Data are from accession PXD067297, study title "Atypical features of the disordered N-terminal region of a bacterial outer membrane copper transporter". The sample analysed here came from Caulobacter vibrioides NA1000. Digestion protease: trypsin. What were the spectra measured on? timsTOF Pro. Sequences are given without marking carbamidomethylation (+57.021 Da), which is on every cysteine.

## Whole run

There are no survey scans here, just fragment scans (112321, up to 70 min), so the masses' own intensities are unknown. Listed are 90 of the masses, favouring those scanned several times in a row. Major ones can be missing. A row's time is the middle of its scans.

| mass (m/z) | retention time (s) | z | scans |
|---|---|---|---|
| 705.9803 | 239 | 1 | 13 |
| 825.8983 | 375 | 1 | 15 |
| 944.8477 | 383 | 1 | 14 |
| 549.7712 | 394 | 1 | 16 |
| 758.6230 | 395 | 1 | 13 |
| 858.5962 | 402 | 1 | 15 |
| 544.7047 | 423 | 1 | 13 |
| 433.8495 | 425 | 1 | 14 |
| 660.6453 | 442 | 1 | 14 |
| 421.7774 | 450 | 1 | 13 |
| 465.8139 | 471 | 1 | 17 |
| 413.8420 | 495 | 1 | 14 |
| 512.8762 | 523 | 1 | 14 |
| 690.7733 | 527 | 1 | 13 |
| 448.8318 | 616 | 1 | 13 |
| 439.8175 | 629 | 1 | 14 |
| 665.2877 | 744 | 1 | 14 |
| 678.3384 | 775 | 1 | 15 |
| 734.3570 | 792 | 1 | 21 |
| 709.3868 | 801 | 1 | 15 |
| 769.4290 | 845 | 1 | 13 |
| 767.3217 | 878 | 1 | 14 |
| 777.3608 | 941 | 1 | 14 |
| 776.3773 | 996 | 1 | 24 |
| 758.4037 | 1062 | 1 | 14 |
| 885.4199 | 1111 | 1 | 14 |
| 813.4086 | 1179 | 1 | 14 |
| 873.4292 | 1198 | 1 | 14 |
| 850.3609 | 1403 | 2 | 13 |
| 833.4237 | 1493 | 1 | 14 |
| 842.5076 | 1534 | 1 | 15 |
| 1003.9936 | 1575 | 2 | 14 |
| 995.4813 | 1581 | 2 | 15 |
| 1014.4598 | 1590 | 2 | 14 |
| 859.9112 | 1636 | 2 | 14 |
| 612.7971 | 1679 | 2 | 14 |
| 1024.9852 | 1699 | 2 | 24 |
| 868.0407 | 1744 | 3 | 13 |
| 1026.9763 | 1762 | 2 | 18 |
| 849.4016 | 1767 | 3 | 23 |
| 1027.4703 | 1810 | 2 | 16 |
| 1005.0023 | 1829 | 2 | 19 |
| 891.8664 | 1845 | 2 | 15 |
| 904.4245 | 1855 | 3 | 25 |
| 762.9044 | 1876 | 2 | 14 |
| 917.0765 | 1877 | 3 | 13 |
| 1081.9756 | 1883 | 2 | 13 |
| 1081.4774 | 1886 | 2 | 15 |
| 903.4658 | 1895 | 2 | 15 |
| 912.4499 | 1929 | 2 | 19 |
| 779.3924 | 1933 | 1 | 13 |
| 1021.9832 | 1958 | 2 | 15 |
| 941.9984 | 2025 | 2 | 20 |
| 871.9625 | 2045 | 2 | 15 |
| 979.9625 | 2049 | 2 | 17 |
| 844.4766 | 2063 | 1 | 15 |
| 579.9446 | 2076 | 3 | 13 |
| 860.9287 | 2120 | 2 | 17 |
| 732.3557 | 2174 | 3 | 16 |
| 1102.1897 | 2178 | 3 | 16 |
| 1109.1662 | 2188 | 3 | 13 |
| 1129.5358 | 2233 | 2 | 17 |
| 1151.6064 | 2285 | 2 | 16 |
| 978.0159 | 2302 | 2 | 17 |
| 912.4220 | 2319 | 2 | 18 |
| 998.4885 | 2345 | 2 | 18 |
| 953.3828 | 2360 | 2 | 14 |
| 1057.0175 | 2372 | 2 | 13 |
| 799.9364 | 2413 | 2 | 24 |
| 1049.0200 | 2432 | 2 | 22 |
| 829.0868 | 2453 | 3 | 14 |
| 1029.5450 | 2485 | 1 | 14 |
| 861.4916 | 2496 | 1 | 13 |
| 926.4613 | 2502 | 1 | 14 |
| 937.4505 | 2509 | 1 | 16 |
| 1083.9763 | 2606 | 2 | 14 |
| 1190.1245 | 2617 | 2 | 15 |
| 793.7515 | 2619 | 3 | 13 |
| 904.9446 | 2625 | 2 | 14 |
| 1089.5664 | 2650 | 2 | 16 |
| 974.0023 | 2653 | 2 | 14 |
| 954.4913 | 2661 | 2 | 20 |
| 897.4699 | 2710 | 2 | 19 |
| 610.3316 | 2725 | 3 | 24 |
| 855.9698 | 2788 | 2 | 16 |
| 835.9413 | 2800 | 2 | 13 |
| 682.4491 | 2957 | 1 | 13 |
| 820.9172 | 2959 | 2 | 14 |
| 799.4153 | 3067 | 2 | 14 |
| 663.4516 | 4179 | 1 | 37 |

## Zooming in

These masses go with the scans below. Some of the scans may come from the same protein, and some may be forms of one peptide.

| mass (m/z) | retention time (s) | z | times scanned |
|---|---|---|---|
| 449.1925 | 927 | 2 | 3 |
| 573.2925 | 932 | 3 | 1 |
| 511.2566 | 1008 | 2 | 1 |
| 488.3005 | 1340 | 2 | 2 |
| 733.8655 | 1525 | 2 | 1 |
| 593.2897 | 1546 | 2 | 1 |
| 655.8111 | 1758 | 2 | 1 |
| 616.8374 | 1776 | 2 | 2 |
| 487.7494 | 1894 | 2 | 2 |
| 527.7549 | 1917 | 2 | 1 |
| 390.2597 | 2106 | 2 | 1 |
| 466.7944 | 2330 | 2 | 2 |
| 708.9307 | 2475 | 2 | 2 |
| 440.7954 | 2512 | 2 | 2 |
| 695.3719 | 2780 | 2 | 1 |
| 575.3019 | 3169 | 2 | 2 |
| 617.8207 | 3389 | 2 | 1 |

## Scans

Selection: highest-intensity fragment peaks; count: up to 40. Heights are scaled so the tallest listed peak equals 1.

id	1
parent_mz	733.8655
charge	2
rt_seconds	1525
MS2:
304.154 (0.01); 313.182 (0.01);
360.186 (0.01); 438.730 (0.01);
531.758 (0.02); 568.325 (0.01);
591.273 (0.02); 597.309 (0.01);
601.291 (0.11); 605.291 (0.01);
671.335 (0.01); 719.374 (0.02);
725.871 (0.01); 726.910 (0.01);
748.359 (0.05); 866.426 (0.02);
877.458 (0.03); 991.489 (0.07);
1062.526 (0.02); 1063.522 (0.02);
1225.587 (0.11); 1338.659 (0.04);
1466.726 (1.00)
Fragment assignments: 304.15 y2 | 360.19 b7++ | 438.73 y7++ | 531.76 y9++ | 591.27 b6 | 601.29 y5 | 719.37 b7 | 748.36 y6 | 866.43 b8 | 991.49 y8 | 1062.53 y9 | 1063.52 y9 isotope | 1225.59 y10 | 1338.66 y11 | 1466.73 precursor
Rank 1: GALYADKFPAEER
Match probability: 0.99
Other possibilities: none close

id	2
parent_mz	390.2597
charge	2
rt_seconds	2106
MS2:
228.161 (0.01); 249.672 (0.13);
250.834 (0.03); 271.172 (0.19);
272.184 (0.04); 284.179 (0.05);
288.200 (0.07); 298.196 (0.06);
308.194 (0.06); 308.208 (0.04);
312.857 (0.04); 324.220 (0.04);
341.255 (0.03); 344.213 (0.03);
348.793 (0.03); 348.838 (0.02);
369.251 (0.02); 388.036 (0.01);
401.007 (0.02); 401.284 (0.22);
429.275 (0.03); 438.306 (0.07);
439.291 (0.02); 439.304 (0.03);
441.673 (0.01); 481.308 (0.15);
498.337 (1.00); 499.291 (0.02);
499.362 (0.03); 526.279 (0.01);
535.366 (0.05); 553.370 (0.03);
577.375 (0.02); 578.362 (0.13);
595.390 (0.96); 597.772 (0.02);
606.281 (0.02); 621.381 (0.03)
Fragment assignments: 249.67 y4++ | 271.17 y2-NH3 | 288.20 y2 | 298.20 y5++ | 308.19 int. LPP | 401.28 y3 | 481.31 y4-NH3 | 498.34 y4 | 578.36 y5-NH3 | 595.39 y5
Rank 1: ALPPILR
Match probability: 0.98
Other possibilities: none close

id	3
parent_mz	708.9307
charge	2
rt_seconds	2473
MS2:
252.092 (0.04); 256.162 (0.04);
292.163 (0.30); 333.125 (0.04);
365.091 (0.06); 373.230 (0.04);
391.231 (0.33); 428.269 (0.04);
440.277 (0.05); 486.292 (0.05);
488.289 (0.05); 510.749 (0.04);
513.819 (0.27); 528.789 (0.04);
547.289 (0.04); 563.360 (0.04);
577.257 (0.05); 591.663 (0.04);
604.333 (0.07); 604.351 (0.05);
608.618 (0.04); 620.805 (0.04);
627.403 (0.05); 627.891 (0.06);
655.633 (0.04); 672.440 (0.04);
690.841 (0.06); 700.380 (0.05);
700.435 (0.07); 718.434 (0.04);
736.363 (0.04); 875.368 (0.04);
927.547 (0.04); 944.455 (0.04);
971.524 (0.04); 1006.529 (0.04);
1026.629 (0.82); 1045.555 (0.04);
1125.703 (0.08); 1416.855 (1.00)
Fragment assignments: 292.16 b2 | 373.23 b3-H2O | 391.23 b3 | 488.29 b4 | 513.82 y10++ | 563.36 y11++ | 604.33 y6 | 627.40 y12++ | 672.44 a6 | 700.44 b6 | 1026.63 y10 | 1125.70 y11 | 1416.86 precursor
Rank 1: YKVPLVITSLGAR
Match probability: 0.99
Other possibilities: none close

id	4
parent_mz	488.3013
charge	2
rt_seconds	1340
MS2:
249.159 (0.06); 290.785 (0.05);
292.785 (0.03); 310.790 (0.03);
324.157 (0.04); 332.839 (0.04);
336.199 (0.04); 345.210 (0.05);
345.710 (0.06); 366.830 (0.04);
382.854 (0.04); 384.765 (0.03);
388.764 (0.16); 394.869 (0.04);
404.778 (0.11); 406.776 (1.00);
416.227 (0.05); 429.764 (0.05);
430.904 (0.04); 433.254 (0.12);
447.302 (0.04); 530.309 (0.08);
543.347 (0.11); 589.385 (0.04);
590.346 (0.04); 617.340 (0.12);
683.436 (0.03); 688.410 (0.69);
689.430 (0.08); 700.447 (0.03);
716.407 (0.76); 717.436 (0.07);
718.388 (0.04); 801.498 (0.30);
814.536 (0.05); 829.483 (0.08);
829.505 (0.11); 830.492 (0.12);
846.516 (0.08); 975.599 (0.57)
Fragment assignments: 249.16 a2 | 406.78 y7++ | 416.23 b3-NH3 | 433.25 b3 | 530.31 b4 | 543.35 y5 | 617.34 b5 | 688.41 a6 | 716.41 b6 | 801.50 a7 | 829.48 b7 | 975.60 precursor
Rank 1: YLRPSVIK
Match probability: 0.98
Other possibilities: none close

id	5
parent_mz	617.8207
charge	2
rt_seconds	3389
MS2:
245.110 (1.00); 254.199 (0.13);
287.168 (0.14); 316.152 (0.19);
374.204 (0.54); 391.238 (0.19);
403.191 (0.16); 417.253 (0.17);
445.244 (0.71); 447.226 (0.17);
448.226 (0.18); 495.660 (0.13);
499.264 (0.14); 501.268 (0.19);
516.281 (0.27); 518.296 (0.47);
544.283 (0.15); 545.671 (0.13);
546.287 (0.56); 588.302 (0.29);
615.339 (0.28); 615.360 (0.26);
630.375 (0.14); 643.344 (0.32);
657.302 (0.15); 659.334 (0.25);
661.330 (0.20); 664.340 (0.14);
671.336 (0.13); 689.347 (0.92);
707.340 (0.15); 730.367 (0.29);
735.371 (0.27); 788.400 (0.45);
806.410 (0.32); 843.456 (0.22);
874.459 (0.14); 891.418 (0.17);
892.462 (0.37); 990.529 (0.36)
Fragment assignments: 245.11 y2 | 316.15 y3 | 374.20 int. PYL | 445.24 int. PYLA | 447.23 b4 | 518.30 a5 | 546.29 b5 | 643.34 b6 | 671.34 y6-H2O | 689.35 y6 | 788.40 b7-H2O | 806.41 b7 | 990.53 b9
Rank 1: ALFDVPYLAPE
Match probability: 0.99
Other possibilities: none close

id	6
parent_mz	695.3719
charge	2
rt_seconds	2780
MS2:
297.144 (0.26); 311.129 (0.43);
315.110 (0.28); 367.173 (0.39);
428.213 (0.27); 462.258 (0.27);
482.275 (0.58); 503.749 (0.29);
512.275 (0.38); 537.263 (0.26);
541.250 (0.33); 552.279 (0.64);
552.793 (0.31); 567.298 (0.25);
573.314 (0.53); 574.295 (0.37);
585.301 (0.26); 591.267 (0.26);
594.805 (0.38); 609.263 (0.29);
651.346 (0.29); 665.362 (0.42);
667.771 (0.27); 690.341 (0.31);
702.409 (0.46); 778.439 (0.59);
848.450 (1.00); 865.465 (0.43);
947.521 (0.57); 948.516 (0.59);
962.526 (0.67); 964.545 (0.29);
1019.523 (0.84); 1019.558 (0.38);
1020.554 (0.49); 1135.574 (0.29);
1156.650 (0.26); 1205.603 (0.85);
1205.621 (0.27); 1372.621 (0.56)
Fragment assignments: 428.21 b5 | 552.28 y4 | 594.81 y11-NH3++ | 651.35 y12-NH3++ | 665.36 y5 | 778.44 y6 | 848.45 y7-NH3 | 865.47 y7 | 962.53 y8 | 1019.56 y9 | 1205.62 y11
Rank 1: AIADGPSILDYVR
Match probability: 0.99
Other possibilities: none close

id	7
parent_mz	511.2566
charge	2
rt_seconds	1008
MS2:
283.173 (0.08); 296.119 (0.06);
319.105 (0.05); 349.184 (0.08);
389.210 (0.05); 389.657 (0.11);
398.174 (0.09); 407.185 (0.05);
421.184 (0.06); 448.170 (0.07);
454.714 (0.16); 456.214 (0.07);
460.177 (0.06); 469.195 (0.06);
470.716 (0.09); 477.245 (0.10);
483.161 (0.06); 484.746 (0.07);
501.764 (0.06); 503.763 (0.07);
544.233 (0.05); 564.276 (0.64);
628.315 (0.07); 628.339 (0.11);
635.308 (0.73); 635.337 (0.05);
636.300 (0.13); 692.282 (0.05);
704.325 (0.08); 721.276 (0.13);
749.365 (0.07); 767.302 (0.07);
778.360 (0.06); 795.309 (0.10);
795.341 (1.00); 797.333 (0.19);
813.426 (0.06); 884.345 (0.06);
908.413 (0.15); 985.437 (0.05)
Fragment assignments: 319.11 int. CAS | 349.18 y3 | 389.66 y7-NH3++ | 398.17 y7++ | 454.71 y8++ | 477.25 y4 | 564.28 y5 | 635.31 y6 | 795.34 y7 | 908.41 y8
Rank 1: LLCASQSSR
Match probability: 0.99
Other possibilities: none close

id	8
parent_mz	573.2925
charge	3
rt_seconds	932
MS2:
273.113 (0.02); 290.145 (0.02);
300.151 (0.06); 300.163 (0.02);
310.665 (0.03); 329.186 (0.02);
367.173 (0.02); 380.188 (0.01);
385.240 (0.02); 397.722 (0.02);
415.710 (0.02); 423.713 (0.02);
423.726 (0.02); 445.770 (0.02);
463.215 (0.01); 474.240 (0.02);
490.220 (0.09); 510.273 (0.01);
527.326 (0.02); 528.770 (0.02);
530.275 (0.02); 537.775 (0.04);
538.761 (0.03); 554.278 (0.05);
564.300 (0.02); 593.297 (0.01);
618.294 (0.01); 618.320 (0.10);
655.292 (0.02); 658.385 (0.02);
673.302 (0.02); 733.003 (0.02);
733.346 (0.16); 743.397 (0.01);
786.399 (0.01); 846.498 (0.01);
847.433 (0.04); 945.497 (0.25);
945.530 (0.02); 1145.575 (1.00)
Fragment assignments: 510.27 y8++
Rank 1: SANGIAANAWTTTQRR
Match probability: 0.25
Other possibilities: none close

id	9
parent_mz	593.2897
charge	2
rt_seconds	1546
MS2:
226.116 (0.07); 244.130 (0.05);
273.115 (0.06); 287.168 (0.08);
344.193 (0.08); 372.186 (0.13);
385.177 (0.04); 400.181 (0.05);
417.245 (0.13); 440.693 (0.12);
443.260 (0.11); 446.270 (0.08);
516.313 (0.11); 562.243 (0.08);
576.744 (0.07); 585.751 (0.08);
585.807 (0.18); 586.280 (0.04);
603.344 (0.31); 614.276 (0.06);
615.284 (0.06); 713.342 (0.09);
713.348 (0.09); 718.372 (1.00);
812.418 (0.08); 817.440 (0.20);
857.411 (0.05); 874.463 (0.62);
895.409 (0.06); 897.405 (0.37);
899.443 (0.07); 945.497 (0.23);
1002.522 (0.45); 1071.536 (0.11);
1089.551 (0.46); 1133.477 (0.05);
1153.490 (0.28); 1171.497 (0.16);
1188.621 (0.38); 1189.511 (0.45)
Fragment assignments: 614.28 y5 | 713.35 y6 | 812.42 y7 | 899.44 y8
Rank 1: SGAASVVTDHIE
Match probability: 0.85
Other possibilities: none close

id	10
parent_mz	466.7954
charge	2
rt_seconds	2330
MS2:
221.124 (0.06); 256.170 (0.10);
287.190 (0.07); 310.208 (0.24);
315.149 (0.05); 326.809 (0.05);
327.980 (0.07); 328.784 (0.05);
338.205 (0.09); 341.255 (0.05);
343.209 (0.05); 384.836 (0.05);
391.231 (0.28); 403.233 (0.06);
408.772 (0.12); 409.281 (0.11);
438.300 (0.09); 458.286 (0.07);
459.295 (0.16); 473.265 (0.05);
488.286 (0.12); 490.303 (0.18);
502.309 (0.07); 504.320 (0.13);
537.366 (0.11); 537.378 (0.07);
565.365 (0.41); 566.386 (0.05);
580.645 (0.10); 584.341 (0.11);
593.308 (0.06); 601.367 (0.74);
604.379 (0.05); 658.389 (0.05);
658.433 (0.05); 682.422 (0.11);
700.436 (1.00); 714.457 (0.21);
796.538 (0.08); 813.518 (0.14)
Against scan 3, this peptide measures about 484.27 Da lighter. Recurring here: scan 3's b3, b4 and b6.
Fragment assignments: 310.21 int. VPL | 391.23 b3 | 409.28 int. VPLV | 488.29 b4 | 584.34 b5-NH3 | 601.37 b5 | 682.42 b6-H2O | 700.44 b6 | 813.52 b7
Rank 1: YKVPLVIT
Match probability: 0.98
Other possibilities: none close

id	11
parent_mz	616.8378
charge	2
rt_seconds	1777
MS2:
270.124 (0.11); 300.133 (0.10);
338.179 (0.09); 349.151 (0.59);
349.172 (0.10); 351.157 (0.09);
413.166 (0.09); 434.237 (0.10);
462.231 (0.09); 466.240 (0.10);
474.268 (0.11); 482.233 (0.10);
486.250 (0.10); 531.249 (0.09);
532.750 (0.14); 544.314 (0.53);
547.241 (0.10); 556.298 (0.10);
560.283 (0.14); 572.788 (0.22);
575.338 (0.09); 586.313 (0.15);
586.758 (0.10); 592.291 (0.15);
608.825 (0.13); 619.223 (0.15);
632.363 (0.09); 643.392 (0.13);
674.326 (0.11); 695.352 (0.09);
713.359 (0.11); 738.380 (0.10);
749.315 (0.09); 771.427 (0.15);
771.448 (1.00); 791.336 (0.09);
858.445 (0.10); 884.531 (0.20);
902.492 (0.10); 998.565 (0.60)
Fragment assignments: 349.15 b3 | 434.24 a4 | 462.23 b4 | 544.31 y5 | 643.39 y6 | 771.45 y7 | 884.53 y8 | 998.57 y9
Rank 1: AYNIQVQGLAR
Match probability: 0.99
Other possibilities: none close

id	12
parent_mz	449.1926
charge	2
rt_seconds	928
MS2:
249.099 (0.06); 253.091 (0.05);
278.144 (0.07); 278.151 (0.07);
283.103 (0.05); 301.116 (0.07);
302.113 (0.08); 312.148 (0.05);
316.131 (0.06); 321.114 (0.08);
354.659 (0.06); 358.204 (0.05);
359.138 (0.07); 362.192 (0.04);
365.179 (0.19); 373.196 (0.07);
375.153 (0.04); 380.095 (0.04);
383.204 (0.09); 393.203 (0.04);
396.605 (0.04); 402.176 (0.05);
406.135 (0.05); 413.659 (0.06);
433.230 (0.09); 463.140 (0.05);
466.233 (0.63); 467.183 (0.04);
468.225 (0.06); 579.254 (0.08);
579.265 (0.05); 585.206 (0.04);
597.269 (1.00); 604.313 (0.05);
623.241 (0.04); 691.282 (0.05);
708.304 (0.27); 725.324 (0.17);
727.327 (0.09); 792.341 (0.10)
Fragment assignments: 278.15 y2 | 283.10 b3-H2O | 301.12 b3 | 354.66 y6-NH3++ | 365.18 y3 | 466.23 y4 | 579.27 y5-H2O | 597.27 y5 | 708.30 y6-NH3 | 725.32 y6
Rank 1: DGQMTSMK
Match probability: 0.99
Other possibilities: none close

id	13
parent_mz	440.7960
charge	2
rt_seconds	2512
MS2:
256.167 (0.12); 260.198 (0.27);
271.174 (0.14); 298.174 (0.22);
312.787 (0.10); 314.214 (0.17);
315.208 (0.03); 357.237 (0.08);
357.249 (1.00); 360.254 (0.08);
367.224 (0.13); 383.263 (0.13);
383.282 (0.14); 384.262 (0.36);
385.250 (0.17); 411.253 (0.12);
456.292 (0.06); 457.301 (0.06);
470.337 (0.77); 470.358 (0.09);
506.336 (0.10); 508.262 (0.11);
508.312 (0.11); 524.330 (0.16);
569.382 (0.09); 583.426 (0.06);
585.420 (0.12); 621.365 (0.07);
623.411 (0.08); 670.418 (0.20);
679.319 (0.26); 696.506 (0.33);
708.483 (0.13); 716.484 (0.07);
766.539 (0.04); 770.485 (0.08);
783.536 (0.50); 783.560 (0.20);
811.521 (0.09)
Fragment assignments: 260.20 y2 | 298.17 b3 | 357.25 y3 | 383.26 y7-H2O++ | 411.25 b4 | 470.34 y4 | 506.34 b5-H2O | 583.43 y5 | 696.51 y6 | 716.48 b7-H2O | 783.54 y7
Rank 1: PSILIPLK
Match probability: 0.99
Other possibilities: none close

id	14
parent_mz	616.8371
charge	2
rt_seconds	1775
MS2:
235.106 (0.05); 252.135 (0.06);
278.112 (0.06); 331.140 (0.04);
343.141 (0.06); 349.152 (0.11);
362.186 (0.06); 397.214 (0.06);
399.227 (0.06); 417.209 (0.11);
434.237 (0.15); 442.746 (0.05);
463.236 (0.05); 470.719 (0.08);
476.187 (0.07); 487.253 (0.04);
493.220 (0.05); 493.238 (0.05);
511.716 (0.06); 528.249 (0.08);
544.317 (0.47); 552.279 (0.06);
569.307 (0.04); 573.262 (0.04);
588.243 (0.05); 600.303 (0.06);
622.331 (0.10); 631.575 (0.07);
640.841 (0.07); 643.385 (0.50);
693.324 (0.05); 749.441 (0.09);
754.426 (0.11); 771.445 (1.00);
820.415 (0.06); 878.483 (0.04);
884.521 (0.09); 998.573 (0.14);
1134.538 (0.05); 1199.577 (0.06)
Same precursor as scan 11 and at about the same time. Shared peaks include scan 11's b3, y5, y6, y7, y8 and y9.
Fragment assignments: 235.11 b2 | 278.11 int. YN | 331.14 b3-H2O | 349.15 b3 | 399.23 y4-NH3 | 544.32 y5 | 573.26 b5-NH3 | 643.39 y6 | 754.43 y7-NH3 | 771.45 y7 | 884.52 y8 | 998.57 y9
Rank 1: AYNIQVQGLAR
Match probability: 0.99
Other possibilities: none close

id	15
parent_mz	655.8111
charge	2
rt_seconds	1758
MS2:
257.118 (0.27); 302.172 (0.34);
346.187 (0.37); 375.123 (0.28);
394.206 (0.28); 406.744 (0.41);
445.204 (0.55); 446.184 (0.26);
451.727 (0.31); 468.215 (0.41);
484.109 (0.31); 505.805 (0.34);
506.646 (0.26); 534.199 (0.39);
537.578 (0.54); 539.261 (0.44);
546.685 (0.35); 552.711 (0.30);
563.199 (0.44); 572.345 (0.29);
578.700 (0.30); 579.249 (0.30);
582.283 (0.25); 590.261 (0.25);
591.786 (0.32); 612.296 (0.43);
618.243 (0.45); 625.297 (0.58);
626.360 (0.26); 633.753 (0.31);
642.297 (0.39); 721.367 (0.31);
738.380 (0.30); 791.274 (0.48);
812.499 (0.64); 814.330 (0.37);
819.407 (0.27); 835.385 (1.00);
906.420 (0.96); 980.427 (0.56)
Fragment assignments: 445.20 y8-NH3++ | 582.28 b11++ | 591.79 y10++ | 835.39 y7 | 906.42 y8
Rank 1: GALYADKFPAEE
Match probability: 0.65
Other possibilities: none close

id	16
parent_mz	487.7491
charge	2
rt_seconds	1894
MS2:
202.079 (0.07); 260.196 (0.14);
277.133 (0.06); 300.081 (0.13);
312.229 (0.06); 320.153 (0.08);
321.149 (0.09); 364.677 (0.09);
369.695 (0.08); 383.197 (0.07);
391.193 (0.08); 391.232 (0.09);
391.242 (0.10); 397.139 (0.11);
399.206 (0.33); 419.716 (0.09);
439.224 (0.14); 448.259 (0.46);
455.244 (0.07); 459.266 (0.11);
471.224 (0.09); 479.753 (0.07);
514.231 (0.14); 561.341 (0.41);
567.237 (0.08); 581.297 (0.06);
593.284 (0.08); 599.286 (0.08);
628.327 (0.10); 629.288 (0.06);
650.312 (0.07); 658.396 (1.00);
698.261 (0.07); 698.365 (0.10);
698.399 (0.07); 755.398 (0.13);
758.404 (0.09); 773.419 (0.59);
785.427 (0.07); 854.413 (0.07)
Fragment assignments: 202.08 b2 | 260.20 y2 | 300.08 b3-NH3 | 391.24 y3 | 397.14 b4-NH3 | 399.21 int. PLGM | 448.26 y4 | 561.34 y5 | 567.24 b6-NH3 | 658.40 y6 | 755.40 y7-H2O | 773.42 y7
Rank 1: SNDPLGMIK
Match probability: 0.99
Other possibilities: none close

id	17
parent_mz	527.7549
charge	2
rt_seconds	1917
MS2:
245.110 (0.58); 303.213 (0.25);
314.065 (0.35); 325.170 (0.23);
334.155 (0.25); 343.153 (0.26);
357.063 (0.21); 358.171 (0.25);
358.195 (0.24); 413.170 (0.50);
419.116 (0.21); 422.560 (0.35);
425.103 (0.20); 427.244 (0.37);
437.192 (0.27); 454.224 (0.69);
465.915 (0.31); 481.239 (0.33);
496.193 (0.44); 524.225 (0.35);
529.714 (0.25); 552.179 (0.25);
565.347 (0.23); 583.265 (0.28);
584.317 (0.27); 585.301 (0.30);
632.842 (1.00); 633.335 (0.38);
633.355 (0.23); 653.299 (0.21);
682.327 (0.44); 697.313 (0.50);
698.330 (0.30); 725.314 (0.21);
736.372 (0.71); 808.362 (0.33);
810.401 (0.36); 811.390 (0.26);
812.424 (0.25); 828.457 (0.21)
Fragment assignments: 245.11 y2 | 358.20 y3 | 454.22 b5 | 583.27 b6 | 697.31 b7 | 698.33 y6 | 810.40 b8
Rank 1: AGLDPENLPE
Match probability: 0.99
Other possibilities: none close

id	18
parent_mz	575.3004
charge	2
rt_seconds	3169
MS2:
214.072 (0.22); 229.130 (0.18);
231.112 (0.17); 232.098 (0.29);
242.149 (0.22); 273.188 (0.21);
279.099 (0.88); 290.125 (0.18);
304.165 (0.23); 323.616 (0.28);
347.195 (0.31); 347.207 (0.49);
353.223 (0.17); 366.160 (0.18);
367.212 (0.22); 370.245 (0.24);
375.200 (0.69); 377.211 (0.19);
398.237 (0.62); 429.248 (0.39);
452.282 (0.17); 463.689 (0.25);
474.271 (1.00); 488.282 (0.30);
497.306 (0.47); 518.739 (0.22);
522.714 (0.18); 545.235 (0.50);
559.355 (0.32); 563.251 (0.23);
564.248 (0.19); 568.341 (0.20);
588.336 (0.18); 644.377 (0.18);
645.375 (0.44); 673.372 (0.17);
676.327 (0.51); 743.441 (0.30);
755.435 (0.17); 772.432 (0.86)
Fragment assignments: 279.10 y2 | 304.17 int. GFV | 347.21 a4 | 375.20 b4 | 398.24 int. VLQG | 474.27 b5 | 545.24 y5-H2O | 563.25 y5 | 676.33 y6 | 772.43 b8
Rank 1: AGFVVLQGVME
Match probability: 0.99
Other possibilities: none close

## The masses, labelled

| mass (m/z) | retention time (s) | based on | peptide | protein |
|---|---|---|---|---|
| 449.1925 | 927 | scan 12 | DGQMTSMK | Thioredoxin (A0A0H3CDN9) |
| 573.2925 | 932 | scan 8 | SANGIAANAWTTTQRR (only a guess) | - |
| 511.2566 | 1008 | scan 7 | LLCASQSSR | nadE |
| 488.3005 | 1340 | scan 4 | YLRPSVIK | Nitropropane dioxygenase/trans-enoyl-CoA reductase family protein (A0A0H3CC55) |
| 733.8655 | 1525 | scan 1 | GALYADKFPAEER | murG |
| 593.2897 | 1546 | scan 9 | SGAASVVTDHIE | Cyclohexanone monooxygenase (A0A0H3CB53) |
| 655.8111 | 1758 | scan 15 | GALYADKFPAEE (uncertain) | murG, if the peptide is right |
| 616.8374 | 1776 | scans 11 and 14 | AYNIQVQGLAR | nadE |
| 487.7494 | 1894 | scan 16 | SNDPLGMIK | murG |
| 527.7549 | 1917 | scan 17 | AGLDPENLPE | Nitropropane dioxygenase/trans-enoyl-CoA reductase family protein (A0A0H3CC55) |
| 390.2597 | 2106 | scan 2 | ALPPILR | Nitropropane dioxygenase/trans-enoyl-CoA reductase family protein (A0A0H3CC55) |
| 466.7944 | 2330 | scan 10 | YKVPLVIT | Nitropropane dioxygenase/trans-enoyl-CoA reductase family protein (A0A0H3CC55) |
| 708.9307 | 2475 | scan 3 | YKVPLVITSLGAR | Nitropropane dioxygenase/trans-enoyl-CoA reductase family protein (A0A0H3CC55) |
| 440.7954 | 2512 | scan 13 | PSILIPLK | murG |
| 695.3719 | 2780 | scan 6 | AIADGPSILDYVR | Cyclohexanone monooxygenase (A0A0H3CB53) |
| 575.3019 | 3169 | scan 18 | AGFVVLQGVME | murG |
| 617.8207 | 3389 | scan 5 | ALFDVPYLAPE | murG |

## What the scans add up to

- Scans 1, 5, 13, 16 and 18: 5 peptides of UDP-N-acetylglucosamine--N-acetylmuramyl-(pentapeptide) pyrophosphoryl-undecaprenol N-acetylglucosamine transferase (murG, B8H091). These scans cover residues 41-53, 63-82, 171-181 and 279-286 of its 361 residues. Scan 15 may belong here too.
- Scans 2, 3, 4, 10 and 17: 5 peptides of Nitropropane dioxygenase/trans-enoyl-CoA reductase family protein (CCNA_02457, A0A0H3CC55). These scans cover residues 2-8, 101-113 and 245-262 of its 335 residues.
- Scans 6 and 9: 2 peptides of Cyclohexanone monooxygenase (CCNA_02652, A0A0H3CB53). These scans cover residues 75-87 and 307-318 of its 498 residues.
- Scans 7, 11 and 14: 2 peptides of Glutamine-dependent NAD(+) synthetase (nadE, A0A0H3CE54). These scans cover residues 219-227 and 346-356 of its 678 residues.